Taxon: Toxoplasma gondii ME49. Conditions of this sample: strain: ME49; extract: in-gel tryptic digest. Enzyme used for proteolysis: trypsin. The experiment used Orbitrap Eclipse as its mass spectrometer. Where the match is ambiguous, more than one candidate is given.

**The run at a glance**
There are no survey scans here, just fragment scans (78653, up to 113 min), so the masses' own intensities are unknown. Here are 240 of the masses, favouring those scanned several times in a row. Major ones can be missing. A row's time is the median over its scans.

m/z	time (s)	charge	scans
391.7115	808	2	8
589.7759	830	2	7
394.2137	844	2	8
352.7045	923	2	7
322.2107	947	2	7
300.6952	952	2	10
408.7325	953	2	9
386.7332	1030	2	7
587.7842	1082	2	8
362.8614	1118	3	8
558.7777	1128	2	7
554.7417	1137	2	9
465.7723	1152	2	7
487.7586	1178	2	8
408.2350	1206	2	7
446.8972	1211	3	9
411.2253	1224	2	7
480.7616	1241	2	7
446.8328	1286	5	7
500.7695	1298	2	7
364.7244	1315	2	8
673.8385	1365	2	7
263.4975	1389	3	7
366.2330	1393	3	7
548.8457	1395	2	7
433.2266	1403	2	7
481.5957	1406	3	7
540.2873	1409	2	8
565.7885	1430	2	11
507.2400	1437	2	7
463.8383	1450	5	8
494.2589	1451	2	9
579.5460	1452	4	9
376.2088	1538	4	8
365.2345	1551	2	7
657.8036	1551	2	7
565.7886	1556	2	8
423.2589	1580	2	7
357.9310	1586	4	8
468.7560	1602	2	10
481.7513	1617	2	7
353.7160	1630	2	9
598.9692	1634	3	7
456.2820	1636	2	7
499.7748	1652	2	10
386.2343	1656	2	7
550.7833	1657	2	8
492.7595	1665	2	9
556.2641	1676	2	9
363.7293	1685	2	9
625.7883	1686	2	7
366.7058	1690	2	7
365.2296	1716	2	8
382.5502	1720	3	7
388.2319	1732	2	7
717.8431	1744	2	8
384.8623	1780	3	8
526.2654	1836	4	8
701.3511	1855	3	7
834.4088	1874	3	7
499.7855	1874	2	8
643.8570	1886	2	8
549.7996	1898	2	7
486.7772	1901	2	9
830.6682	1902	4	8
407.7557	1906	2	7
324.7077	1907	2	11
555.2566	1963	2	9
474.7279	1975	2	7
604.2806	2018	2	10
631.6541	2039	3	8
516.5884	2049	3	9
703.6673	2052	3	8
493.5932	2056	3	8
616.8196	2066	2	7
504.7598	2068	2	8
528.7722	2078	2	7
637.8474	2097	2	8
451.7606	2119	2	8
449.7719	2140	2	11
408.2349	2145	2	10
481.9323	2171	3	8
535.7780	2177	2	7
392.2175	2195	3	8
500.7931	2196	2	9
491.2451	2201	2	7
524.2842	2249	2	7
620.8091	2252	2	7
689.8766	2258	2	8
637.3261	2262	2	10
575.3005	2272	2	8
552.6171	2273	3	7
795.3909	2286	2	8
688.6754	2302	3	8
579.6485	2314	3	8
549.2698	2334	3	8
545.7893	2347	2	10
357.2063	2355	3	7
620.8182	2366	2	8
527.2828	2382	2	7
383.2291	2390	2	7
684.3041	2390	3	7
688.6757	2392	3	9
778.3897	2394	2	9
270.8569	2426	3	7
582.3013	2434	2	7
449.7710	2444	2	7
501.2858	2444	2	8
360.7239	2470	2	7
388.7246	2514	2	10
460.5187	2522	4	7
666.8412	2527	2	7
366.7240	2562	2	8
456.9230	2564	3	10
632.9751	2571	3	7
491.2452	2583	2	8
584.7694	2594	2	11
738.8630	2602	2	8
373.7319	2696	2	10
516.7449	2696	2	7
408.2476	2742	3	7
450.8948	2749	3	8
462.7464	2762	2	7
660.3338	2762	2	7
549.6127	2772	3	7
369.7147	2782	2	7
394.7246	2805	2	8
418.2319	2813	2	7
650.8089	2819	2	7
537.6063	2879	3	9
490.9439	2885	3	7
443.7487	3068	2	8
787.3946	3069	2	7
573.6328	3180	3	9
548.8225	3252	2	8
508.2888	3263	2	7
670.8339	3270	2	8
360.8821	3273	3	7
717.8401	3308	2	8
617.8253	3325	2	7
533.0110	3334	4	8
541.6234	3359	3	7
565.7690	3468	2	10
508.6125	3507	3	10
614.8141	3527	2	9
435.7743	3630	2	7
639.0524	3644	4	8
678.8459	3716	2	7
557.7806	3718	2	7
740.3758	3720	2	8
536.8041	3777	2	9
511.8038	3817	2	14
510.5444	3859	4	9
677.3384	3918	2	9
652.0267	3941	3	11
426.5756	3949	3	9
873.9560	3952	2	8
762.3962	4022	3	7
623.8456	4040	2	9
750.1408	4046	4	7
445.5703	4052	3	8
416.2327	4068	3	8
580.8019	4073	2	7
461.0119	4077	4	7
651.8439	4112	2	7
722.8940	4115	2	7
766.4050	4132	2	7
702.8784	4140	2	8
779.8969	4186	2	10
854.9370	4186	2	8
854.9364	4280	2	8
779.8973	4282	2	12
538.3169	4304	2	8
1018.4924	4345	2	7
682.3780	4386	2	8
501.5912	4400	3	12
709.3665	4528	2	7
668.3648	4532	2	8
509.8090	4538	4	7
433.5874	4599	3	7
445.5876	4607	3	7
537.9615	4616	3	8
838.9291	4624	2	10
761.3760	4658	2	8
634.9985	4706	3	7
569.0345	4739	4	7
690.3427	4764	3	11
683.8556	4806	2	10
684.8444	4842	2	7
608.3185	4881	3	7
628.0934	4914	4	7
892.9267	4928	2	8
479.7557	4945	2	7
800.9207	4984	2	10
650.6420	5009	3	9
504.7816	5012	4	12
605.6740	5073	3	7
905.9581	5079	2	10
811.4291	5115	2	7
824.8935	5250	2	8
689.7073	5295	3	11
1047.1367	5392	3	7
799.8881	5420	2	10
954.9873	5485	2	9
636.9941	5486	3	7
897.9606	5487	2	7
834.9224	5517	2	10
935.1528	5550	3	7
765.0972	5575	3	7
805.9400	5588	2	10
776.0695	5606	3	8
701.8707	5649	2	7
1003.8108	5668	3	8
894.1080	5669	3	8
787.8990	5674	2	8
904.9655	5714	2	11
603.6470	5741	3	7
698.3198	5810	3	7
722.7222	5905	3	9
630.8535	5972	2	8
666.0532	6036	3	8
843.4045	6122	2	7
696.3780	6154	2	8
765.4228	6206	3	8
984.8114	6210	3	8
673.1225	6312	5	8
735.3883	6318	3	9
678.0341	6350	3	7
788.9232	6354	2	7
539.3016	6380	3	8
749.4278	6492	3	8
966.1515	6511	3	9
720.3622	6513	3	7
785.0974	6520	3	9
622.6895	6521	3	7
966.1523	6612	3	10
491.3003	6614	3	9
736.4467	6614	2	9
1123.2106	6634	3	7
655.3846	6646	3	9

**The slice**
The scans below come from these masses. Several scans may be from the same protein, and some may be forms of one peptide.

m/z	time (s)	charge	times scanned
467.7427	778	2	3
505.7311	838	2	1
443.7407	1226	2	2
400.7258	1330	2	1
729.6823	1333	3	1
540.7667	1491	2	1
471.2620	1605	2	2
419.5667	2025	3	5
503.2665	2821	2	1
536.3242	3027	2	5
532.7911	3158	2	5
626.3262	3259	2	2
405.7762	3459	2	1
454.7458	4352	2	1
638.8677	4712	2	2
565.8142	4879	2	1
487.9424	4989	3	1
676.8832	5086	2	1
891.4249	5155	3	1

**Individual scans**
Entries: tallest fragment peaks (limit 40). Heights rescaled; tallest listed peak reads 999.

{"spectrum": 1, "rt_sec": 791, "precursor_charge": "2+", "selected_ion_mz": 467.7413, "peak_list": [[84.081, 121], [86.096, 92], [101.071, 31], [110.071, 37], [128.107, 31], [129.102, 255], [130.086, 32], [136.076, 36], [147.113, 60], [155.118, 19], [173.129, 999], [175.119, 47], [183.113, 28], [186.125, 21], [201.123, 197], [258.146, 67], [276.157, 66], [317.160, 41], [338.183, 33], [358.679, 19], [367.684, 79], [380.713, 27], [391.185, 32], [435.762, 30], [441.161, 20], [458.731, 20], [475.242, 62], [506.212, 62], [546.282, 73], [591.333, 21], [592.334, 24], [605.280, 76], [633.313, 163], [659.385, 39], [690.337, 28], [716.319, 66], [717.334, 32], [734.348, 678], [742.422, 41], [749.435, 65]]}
Sequences that fit:
* SITSAHYR: 0.99
From: Rab11b (TGME49_320480, A0A125YTY7)
Assigned peaks: 175.12 is y1 +R; 338.18 is y2 +Y; 475.24 is y3 +H; 546.28 is y4 +A; 633.31 is y5 +S; 317.16 is y5^2+; 367.68 is y6^2+ +T; 201.12 is b2 +SI; 717.33 is y6-NH3; 358.68 is y6-H2O^2+; 183.11 is b2-H2O; 173.13 is a2; 458.73 is prec-H2O^2+; 86.10 is immonium L/I; 110.07 is immonium H; 136.08 is immonium Y

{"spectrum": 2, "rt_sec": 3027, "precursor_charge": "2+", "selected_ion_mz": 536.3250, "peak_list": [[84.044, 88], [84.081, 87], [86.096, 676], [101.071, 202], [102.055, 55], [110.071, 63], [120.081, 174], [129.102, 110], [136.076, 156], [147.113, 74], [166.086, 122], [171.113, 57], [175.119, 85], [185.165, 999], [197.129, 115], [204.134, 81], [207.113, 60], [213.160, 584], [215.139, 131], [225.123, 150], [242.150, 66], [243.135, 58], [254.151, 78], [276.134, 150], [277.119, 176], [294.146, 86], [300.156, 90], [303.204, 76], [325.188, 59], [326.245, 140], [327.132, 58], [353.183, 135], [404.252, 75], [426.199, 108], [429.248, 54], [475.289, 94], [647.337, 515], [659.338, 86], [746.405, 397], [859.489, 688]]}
Sequences that fit:
* VILVGDATVGK: 0.99
From: Rab11b (TGME49_320480, A0A125YTY7)
Assigned peaks: 147.11 is y1 +K; 204.13 is y2 +G; 303.20 is y3 +V; 404.25 is y4 +T; 475.29 is y5 +A; 647.34 is y7 +GD; 746.41 is y8 +V; 859.49 is y9 +L; 213.16 is b2 +VI; 326.25 is b3 +L; 129.10 is y1-H2O; 185.17 is a2; 84.08 is immonium K-NH3; 86.10 is immonium L/I

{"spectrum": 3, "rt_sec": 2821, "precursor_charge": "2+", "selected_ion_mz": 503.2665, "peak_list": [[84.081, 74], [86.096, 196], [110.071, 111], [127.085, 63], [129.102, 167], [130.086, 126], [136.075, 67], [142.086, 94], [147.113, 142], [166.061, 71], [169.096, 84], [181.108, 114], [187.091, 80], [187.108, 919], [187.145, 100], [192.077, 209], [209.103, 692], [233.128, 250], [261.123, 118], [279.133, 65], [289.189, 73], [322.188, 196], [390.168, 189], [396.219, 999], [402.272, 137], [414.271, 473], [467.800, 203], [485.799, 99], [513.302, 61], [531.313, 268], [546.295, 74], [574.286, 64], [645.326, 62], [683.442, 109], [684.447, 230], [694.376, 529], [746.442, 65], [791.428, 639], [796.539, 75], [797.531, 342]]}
Sequences that fit:
* DVPYELAAK: 0.99
From: Rab11b (TGME49_320480, A0A125YTY7)
Assigned peaks: 147.11 is y1 +K; 289.19 is y3 +AA; 402.27 is y4 +L; 531.31 is y5 +E; 694.38 is y6 +Y; 791.43 is y7 +P; 396.22 is y7^2+; 129.10 is y1-H2O; 130.09 is y1-NH3; 513.30 is y5-H2O; 187.11 is a2; 233.13 is PY-CO internal; 261.12 is PY internal; 390.17 is PYE internal; 574.29 is PYELA internal; 645.33 is PYELAA internal; 84.08 is immonium K-NH3; 86.10 is immonium L/I; 136.08 is immonium Y

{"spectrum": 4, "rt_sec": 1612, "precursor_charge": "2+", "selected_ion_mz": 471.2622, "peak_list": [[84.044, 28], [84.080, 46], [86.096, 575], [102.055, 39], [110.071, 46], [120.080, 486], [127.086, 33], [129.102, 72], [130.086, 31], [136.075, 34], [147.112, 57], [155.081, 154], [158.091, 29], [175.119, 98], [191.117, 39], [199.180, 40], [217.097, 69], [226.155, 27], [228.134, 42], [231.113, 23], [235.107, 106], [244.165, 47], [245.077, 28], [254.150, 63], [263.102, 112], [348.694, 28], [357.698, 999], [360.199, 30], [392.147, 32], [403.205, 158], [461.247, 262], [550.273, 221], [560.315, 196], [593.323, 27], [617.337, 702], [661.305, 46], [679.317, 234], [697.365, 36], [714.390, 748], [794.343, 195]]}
Sequences that fit:
* GGLPGVTNAR: 0.99
From: DUF1764 domain-containing protein (TGME49_306195, S8EYM0)
Assigned peaks: 175.12 is y1 +R; 360.20 is y3 +NA; 461.25 is y4 +T; 560.32 is y5 +V; 617.34 is y6 +G; 714.39 is y7 +P; 357.70 is y7^2+; 228.13 is b3 +GGL; 158.09 is y1-NH3; 697.37 is y7-NH3; 348.69 is y7-H2O^2+; 127.09 is PG-CO internal; 155.08 is PG internal; 254.15 is PGV internal; 86.10 is immonium L/I

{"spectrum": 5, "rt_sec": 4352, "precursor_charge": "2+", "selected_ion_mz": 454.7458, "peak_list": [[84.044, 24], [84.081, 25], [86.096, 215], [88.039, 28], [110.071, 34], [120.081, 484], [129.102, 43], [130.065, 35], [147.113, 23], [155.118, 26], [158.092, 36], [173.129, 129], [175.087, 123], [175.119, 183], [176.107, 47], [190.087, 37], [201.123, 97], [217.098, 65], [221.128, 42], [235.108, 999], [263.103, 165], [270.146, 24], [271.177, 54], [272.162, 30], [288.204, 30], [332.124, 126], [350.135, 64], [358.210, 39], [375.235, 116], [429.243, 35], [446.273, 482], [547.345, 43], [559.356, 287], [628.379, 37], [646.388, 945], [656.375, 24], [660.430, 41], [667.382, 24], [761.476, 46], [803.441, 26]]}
Sequences that fit:
* DFSLASLR: 0.99
From: Ribosomal RNA-processing protein 44 (TGME49_261050, S8GLW0)
Assigned peaks: 175.12 is y1 +R; 288.20 is y2 +L; 375.24 is y3 +S; 446.27 is y4 +A; 559.36 is y5 +L; 646.39 is y6 +S; 263.10 is b2 +DF; 350.14 is b3 +S; 158.09 is y1-NH3; 271.18 is y2-NH3; 358.21 is y3-NH3; 429.24 is y4-NH3; 628.38 is y6-H2O; 332.12 is b3-H2O; 88.04 is a1; 235.11 is a2; 173.13 is SL-CO internal; 201.12 is SL internal; 272.16 is SLA internal; 86.10 is immonium L/I; 120.08 is immonium F

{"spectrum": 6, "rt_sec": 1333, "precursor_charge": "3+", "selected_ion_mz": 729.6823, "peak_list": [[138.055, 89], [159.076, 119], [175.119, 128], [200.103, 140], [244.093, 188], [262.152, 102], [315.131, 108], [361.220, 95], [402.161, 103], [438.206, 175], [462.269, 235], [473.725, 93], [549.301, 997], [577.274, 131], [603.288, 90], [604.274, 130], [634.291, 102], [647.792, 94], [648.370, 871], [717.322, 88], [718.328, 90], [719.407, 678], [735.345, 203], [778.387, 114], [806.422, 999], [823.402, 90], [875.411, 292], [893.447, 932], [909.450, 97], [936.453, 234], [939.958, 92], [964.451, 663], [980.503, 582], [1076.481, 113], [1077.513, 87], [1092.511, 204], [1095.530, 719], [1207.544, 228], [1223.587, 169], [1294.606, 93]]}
Sequences that fit:
* YREQGTASAQDSSSAVSTVSR: 0.99
From: DUF1764 domain-containing protein (TGME49_306195, S8EYM0)
Assigned peaks: 175.12 is y1 +R; 262.15 is y2 +S; 361.22 is y3 +V; 462.27 is y4 +T; 549.30 is y5 +S; 648.37 is y6 +V; 719.41 is y7 +A; 980.50 is y10 +SSS; 1095.53 is y11 +D; 1223.59 is y12 +Q; 577.27 is b4; 634.29 is b5 +G; 735.35 is b6 +T; 964.45 is b9 +ASA; 1092.51 is b10 +Q; 1207.54 is b11 +D; 604.27 is b11^2+; 647.79 is b12^2+ +S; 1077.51 is y11-H2O; 603.29 is y12-H2O^2+; 875.41 is b8-H2O; 438.21 is b8-H2O^2+; 473.73 is b9-H2O^2+; 936.45 is a9; 159.08 is GT internal; 200.10 is AQ internal; 244.09 is QD internal; 315.13 is EQG internal; 402.16 is SAQD internal

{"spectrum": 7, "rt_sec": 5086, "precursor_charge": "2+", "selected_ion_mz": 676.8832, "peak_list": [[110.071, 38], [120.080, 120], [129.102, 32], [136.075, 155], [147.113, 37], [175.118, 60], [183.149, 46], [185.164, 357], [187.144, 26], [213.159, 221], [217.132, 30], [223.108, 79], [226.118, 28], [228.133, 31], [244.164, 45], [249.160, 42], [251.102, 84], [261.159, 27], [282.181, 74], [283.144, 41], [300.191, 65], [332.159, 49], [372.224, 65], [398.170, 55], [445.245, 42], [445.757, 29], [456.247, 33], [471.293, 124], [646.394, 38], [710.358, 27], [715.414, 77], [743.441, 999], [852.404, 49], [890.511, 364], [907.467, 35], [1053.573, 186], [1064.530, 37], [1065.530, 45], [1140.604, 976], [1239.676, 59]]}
Sequences that fit:
* IVSYFPSASLLR: 0.99
From: Ribosomal RNA-processing protein 44 (TGME49_261050, S8GLW0)
Assigned peaks: 175.12 is y1 +R; 646.39 is y6; 743.44 is y7 +P; 372.22 is y7^2+; 890.51 is y8 +F; 445.76 is y8^2+; 1053.57 is y9 +Y; 1140.60 is y10 +S; 1239.68 is y11 +V; 213.16 is b2 +IV; 300.19 is b3 +S; 471.29 is y4-NH3; 282.18 is b3-H2O; 445.25 is b4-H2O; 185.16 is a2; 223.11 is SY-CO internal; 251.10 is SY internal; 332.16 is FPS internal; 398.17 is SYF internal; 456.25 is PSASL internal; 120.08 is immonium F; 136.08 is immonium Y

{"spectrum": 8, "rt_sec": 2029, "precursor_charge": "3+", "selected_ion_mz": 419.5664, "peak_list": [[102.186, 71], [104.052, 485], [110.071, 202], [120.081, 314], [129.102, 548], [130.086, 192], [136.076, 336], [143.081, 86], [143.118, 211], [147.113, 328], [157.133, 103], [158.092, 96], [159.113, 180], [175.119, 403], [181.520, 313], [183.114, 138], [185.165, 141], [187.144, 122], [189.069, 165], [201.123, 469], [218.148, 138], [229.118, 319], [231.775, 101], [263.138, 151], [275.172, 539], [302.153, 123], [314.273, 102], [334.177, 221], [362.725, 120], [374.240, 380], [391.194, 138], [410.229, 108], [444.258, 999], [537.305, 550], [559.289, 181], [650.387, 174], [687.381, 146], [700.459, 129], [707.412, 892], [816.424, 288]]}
Sequences that fit:
* LDLVEKDPTAR: 0.99
From: Rab11b (TGME49_320480, A0A125YTY7)
Assigned peaks: 175.12 is y1 +R; 444.26 is y4 +PTA; 559.29 is y5 +D; 687.38 is y6 +K; 816.42 is y7 +E; 229.12 is b2 +LD; 158.09 is y1-NH3; 201.12 is a2

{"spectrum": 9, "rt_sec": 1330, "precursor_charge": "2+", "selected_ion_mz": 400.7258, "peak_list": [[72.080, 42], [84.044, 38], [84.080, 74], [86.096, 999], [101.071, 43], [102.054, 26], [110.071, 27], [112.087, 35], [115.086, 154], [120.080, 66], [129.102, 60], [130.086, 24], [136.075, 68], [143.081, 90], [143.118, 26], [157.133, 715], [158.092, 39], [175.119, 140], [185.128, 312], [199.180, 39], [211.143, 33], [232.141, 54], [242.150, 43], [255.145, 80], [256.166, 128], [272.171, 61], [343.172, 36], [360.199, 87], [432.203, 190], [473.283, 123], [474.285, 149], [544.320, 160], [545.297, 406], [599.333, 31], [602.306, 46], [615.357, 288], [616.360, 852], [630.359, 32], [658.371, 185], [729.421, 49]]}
Sequences that fit:
* AAILC(+57.02)PR: 0.99
From: DUF1764 domain-containing protein (TGME49_306195, S8EYM0)
Assigned peaks: 175.12 is y1 +R; 272.17 is y2 +P; 432.20 is y3 +C(+57.02); 658.37 is y5 +IL; 143.08 is b2 +AA; 256.17 is b3 +I; 158.09 is y1-NH3; 255.15 is y2-NH3; 115.09 is a2; 86.10 is immonium L/I; 112.09 is immonium R-NH3
Probable second peptide in the scan: ALAALQGR (2+), giving 185.13 is b2; 232.14 is y2; 360.20 is y3; 473.28 is y4; 544.32 is y5; 615.36 is y6

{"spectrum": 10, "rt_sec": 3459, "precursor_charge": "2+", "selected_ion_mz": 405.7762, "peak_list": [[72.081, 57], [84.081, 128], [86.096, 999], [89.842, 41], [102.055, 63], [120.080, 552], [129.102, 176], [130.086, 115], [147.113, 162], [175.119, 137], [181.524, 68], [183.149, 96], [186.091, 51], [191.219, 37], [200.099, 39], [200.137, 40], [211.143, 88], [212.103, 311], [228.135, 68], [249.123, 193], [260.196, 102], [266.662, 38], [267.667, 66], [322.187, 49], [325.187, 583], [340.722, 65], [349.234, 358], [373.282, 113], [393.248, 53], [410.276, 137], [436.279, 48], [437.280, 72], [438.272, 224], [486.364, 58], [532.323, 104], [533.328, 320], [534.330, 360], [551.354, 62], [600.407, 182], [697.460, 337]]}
Sequences that fit:
* IPNIILK: 0.99
From: Ribosomal RNA-processing protein 44 (TGME49_261050, S8GLW0)
Assigned peaks: 147.11 is y1 +K; 260.20 is y2 +L; 373.28 is y3 +I; 486.36 is y4 +I; 600.41 is y5 +N; 697.46 is y6 +P; 349.23 is y6^2+; 211.14 is b2 +IP; 325.19 is b3 +N; 438.27 is b4 +I; 551.35 is b5 +I; 129.10 is y1-H2O; 130.09 is y1-NH3; 340.72 is y6-NH3^2+; 534.33 is b5-NH3; 183.15 is a2; 410.28 is a4; 200.14 is NI-CO internal; 212.10 is PN internal; 228.14 is NI internal; 84.08 is immonium K-NH3; 86.10 is immonium L/I

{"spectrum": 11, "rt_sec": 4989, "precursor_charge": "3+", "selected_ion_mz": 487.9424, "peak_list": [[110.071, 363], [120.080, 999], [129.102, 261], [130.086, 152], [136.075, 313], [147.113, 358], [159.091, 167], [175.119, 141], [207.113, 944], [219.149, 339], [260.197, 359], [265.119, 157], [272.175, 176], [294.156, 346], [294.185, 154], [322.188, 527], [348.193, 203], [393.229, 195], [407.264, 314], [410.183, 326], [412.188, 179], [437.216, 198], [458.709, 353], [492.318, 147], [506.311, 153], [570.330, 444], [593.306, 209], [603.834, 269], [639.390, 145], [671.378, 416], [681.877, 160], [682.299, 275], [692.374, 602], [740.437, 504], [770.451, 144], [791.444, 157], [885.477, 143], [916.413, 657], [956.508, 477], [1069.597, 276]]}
Sequences that fit:
* VGVHIADVTYFLK: 0.99
From: Ribosomal RNA-processing protein 44 (TGME49_261050, S8GLW0)
Assigned peaks: 147.11 is y1 +K; 260.20 is y2 +L; 407.26 is y3 +F; 570.33 is y4 +Y; 671.38 is y5 +T; 770.45 is y6 +V; 885.48 is y7 +D; 956.51 is y8 +A; 1069.60 is y9 +I; 603.83 is y10^2+ +H; 681.88 is y12^2+ +GV; 393.23 is b4; 506.31 is b5 +I; 692.37 is b7 +AD; 791.44 is b8 +V; 130.09 is y1-NH3; 129.10 is a2; 265.12 is TY internal; 294.16 is GVH internal; 322.19 is HIA internal; 412.19 is TYF internal; 437.22 is HIAD internal; 110.07 is immonium H; 120.08 is immonium F; 136.08 is immonium Y

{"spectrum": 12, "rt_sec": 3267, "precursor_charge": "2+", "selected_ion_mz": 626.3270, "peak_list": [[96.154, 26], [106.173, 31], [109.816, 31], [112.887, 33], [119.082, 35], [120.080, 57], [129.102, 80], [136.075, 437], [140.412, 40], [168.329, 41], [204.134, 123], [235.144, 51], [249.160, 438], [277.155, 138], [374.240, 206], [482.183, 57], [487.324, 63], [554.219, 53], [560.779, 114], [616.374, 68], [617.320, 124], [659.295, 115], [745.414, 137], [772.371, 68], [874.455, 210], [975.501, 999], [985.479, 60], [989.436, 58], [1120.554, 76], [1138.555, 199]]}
Sequences that fit:
* IYTEEELGIGK: 0.99
From: DUF1764 domain-containing protein (TGME49_306195, S8EYM0)
Assigned peaks: 204.13 is y2 +GK; 374.24 is y4 +GI; 487.32 is y5 +L; 616.37 is y6 +E; 745.41 is y7 +E; 874.46 is y8 +E; 975.50 is y9 +T; 1138.56 is y10 +Y; 277.16 is b2 +IY; 129.10 is y1-H2O; 1120.55 is y10-H2O; 560.78 is y10-H2O^2+; 249.16 is a2; 617.32 is prec-H2O^2+; 136.08 is immonium Y

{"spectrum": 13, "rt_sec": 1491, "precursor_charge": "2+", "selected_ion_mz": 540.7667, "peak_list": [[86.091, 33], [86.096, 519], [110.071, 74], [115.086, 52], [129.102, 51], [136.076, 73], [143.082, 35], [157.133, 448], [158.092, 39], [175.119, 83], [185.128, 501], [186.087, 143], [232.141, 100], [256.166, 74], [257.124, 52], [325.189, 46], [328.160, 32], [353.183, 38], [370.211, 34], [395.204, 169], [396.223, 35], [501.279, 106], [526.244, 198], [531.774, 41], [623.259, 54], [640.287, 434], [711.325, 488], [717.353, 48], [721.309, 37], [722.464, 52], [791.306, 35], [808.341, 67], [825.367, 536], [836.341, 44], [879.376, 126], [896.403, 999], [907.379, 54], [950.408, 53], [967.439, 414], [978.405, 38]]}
Sequences that fit:
* LAANANMYGR: 0.99
From: Rab11b (TGME49_320480, A0A125YTY7)
Assigned peaks: 175.12 is y1 +R; 232.14 is y2 +G; 395.20 is y3 +Y; 526.24 is y4 +M; 640.29 is y5 +N; 711.33 is y6 +A; 825.37 is y7 +N; 896.40 is y8 +A; 967.44 is y9 +A; 185.13 is b2 +LA; 256.17 is b3 +A; 370.21 is b4 +N; 158.09 is y1-NH3; 623.26 is y5-NH3; 808.34 is y7-NH3; 879.38 is y8-NH3; 950.41 is y9-NH3; 353.18 is b4-NH3; 157.13 is a2; 115.09 is AA-CO internal; 143.08 is AA internal; 186.09 is AN internal; 257.12 is AAN internal; 328.16 is AANA internal; 86.10 is immonium L/I; 136.08 is immonium Y

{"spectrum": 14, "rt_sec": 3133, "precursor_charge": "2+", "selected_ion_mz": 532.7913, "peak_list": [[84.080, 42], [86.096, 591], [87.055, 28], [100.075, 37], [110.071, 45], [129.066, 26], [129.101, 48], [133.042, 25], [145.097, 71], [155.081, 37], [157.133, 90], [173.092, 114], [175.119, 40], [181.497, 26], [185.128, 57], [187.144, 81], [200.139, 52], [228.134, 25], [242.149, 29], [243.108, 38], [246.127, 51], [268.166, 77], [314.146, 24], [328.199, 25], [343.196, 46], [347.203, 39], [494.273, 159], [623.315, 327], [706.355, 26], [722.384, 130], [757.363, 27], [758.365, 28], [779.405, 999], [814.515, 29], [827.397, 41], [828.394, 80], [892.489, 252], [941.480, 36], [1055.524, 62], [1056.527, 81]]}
Sequences that fit:
* ATIGVEFATR: 0.99
From: Rab11b (TGME49_320480, A0A125YTY7)
Assigned peaks: 175.12 is y1 +R; 347.20 is y3 +AT; 494.27 is y4 +F; 623.32 is y5 +E; 722.38 is y6 +V; 779.41 is y7 +G; 892.49 is y8 +I; 173.09 is b2 +AT; 343.20 is b4 +IG; 155.08 is b2-H2O; 268.17 is b3-H2O; 145.10 is a2; 86.10 is immonium L/I

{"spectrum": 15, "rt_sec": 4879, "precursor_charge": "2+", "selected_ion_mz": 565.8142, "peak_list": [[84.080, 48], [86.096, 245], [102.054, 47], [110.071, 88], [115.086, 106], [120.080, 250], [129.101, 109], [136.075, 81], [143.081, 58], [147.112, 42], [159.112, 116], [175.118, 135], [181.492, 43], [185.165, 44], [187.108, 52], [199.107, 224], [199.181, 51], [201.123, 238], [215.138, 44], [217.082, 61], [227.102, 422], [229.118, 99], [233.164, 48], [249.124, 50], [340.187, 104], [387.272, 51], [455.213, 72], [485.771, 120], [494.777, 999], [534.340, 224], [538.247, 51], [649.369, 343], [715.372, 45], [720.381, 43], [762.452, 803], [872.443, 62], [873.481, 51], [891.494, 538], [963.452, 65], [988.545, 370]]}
Sequences that fit:
* AAPELDFLVR: 0.99
From: Ribosomal RNA-processing protein 44 (TGME49_261050, S8GLW0)
Assigned peaks: 175.12 is y1 +R; 387.27 is y3 +LV; 534.34 is y4 +F; 649.37 is y5 +D; 762.45 is y6 +L; 891.49 is y7 +E; 988.55 is y8 +P; 494.78 is y8^2+; 143.08 is b2 +AA; 873.48 is y7-H2O; 485.77 is y8-H2O^2+; 115.09 is a2; 199.11 is PE-CO internal; 201.12 is LD-CO internal; 227.10 is PE internal; 229.12 is LD internal; 340.19 is PEL internal; 455.21 is PELD internal; 715.37 is PELDFL internal; 86.10 is immonium L/I; 102.05 is immonium E; 120.08 is immonium F

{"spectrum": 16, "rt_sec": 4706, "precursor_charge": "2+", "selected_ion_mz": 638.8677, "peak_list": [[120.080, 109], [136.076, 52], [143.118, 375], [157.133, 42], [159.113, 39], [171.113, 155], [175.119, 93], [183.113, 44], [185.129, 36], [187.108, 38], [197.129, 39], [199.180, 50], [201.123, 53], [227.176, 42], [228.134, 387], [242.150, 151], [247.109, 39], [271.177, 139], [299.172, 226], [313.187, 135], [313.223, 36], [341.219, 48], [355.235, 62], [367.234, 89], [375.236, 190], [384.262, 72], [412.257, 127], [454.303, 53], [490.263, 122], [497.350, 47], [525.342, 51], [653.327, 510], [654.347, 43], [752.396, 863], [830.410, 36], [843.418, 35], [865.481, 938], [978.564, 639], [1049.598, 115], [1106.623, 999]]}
Sequences that fit:
* AVGALLVYDVTR: 0.99
From: Rab11b (TGME49_320480, A0A125YTY7)
Assigned peaks: 175.12 is y1 +R; 375.24 is y3 +VT; 490.26 is y4 +D; 653.33 is y5 +Y; 752.40 is y6 +V; 865.48 is y7 +L; 978.56 is y8 +L; 1049.60 is y9 +A; 1106.62 is y10 +G; 171.11 is b2 +AV; 228.13 is b3 +G; 299.17 is b4 +A; 412.26 is b5 +L; 525.34 is b6 +L; 143.12 is a2; 271.18 is a4; 384.26 is a5; 497.35 is a6; 157.13 is AL-CO internal; 183.11 is VT-H2O internal; 185.13 is AL internal; 199.18 is LL-CO internal; 201.12 is VT internal; 227.18 is LL internal; 242.15 is GAL internal; 341.22 is VGAL internal; 355.24 is GALL internal; 136.08 is immonium Y

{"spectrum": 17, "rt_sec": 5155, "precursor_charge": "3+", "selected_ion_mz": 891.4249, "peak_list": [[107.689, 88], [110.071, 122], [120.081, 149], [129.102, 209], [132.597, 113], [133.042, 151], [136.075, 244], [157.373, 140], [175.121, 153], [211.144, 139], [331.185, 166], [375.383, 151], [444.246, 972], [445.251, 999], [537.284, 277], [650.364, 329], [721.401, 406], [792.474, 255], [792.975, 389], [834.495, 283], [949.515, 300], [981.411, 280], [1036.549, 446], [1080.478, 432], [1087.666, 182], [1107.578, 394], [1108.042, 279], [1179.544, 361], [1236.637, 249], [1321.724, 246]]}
Sequences that fit:
* AKEC(+57.02)YAEEVVQEEASDIALYQAR: 0.99
From: Ribosomal RNA-processing protein 44 (TGME49_261050, S8GLW0)
Assigned peaks: 175.12 is y1 +R; 537.28 is y4 +YQA; 650.36 is y5 +L; 721.40 is y6 +A; 834.50 is y7 +I; 949.52 is y8 +D; 1036.55 is y9 +S; 1107.58 is y10 +A; 1236.64 is y11 +E; 981.41 is b8; 1080.48 is b9 +V; 1179.54 is b10 +V; 136.08 is immonium Y

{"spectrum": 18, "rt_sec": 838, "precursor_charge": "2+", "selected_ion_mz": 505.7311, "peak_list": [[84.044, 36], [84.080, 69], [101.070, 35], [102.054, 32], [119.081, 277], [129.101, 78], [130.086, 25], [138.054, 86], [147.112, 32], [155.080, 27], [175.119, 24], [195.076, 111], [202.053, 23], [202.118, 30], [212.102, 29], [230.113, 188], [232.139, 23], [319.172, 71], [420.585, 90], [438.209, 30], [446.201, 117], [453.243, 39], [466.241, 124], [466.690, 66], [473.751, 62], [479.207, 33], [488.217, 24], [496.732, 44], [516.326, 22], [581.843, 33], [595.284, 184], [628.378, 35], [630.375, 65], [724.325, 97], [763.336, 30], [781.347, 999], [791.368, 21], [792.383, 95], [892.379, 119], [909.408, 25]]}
Sequences that fit:
* TQGEEFSGR: 0.99
From: Rab11b (TGME49_320480, A0A125YTY7)
Assigned peaks: 175.12 is y1 +R; 232.14 is y2 +G; 319.17 is y3 +S; 466.24 is y4 +F; 595.28 is y5 +E; 724.33 is y6 +E; 781.35 is y7 +G; 909.41 is y8 +Q; 230.11 is b2 +TQ; 763.34 is y7-H2O; 892.38 is y8-NH3; 446.20 is y8-H2O^2+; 212.10 is b2-H2O; 202.12 is a2; 84.04 is immonium E-H2O; 101.07 is immonium Q; 102.05 is immonium E

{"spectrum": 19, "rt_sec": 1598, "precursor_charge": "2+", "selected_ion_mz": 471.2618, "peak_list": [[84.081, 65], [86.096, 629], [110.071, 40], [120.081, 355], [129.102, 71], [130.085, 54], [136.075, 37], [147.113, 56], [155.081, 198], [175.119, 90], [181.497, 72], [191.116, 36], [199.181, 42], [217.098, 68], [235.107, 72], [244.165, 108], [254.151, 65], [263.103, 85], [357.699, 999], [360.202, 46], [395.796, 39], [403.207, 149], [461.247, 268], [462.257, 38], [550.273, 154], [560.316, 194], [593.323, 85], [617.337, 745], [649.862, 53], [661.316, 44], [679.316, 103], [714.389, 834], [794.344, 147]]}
The same precursor as scan 4 and at about the same time. Recurring here: scan 4's y1, y3, y4, y5, y6, y7 and y7^2+.
Sequences that fit:
* GGLPGVTNAR: 0.99
From: DUF1764 domain-containing protein (TGME49_306195, S8EYM0)
Assigned peaks: 175.12 is y1 +R; 360.20 is y3 +NA; 461.25 is y4 +T; 560.32 is y5 +V; 617.34 is y6 +G; 714.39 is y7 +P; 357.70 is y7^2+; 462.26 is prec-H2O^2+; 155.08 is PG internal; 254.15 is PGV internal; 86.10 is immonium L/I

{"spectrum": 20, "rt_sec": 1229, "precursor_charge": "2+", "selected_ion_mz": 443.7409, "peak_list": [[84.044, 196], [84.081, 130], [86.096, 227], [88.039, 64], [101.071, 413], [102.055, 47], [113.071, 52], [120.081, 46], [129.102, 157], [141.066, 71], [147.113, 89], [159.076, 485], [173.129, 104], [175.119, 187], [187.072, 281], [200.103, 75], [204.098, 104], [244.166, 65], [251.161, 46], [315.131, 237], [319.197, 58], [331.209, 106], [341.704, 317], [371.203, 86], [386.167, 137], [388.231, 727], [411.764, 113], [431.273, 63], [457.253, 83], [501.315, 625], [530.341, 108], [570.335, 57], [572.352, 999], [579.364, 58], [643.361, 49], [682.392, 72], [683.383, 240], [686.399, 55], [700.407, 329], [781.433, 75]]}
Sequences that fit:
* DAQALGGVR: 0.99
From: Rab11b (TGME49_320480, A0A125YTY7)
Assigned peaks: 175.12 is y1 +R; 331.21 is y3 +GV; 388.23 is y4 +G; 501.32 is y5 +L; 251.16 is y5^2+; 572.35 is y6 +A; 700.41 is y7 +Q; 187.07 is b2 +DA; 315.13 is b3 +Q; 386.17 is b4 +A; 371.20 is y4-NH3; 683.38 is y7-NH3; 88.04 is a1; 159.08 is a2; 200.10 is AQ internal; 84.04 is immonium Q-NH3; 86.10 is immonium L/I; 101.07 is immonium Q

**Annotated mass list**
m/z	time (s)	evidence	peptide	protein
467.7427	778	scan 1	SITSAHYR	Rab11b (A0A125YTY7)
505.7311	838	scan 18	TQGEEFSGR	Rab11b (A0A125YTY7)
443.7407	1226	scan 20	DAQALGGVR	Rab11b (A0A125YTY7)
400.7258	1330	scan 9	AAILC(+57.02)PR	DUF1764 domain-containing protein (S8EYM0)
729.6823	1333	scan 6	YREQGTASAQDSSSAVSTVSR	DUF1764 domain-containing protein (S8EYM0)
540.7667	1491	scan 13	LAANANMYGR	Rab11b (A0A125YTY7)
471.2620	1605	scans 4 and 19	GGLPGVTNAR	DUF1764 domain-containing protein (S8EYM0)
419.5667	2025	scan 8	LDLVEKDPTAR	Rab11b (A0A125YTY7)
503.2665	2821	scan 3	DVPYELAAK	Rab11b (A0A125YTY7)
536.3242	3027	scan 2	VILVGDATVGK	Rab11b (A0A125YTY7)
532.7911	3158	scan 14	ATIGVEFATR	Rab11b (A0A125YTY7)
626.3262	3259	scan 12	IYTEEELGIGK	DUF1764 domain-containing protein (S8EYM0)
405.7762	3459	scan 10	IPNIILK	Ribosomal RNA-processing protein 44 (S8GLW0)
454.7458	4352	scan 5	DFSLASLR	Ribosomal RNA-processing protein 44 (S8GLW0)
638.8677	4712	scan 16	AVGALLVYDVTR	Rab11b (A0A125YTY7)
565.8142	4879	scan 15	AAPELDFLVR	Ribosomal RNA-processing protein 44 (S8GLW0)
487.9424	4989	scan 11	VGVHIADVTYFLK	Ribosomal RNA-processing protein 44 (S8GLW0)
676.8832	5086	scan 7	IVSYFPSASLLR	Ribosomal RNA-processing protein 44 (S8GLW0)
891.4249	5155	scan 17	AKEC(+57.02)YAEEVVQEEASDIALYQAR	Ribosomal RNA-processing protein 44 (S8GLW0)

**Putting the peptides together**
- Scans 1, 2, 3, 8, 13, 14, 16, 18 and 20: 9 peptides of Rab11b (TGME49_320480, A0A125YTY7). These scans cover residues 14-24, 42-51, 76-83, 85-96, 127-146, 182-190 and 199-217 of its 226 residues.
- Scans 4, 6, 9, 12 and 19: 4 peptides of DUF1764 domain-containing protein (TGME49_306195, S8EYM0). These scans cover residues 10-16, 33-53, 75-84 and 211-221 of its 236 residues.
- Scans 5, 7, 10, 11, 15 and 17: 6 peptides of Ribosomal RNA-processing protein 44 (TGME49_261050, S8GLW0). These scans cover residues 523-529, 586-593, 648-660, 826-848, 869-880 and 923-932 of its 1150 residues.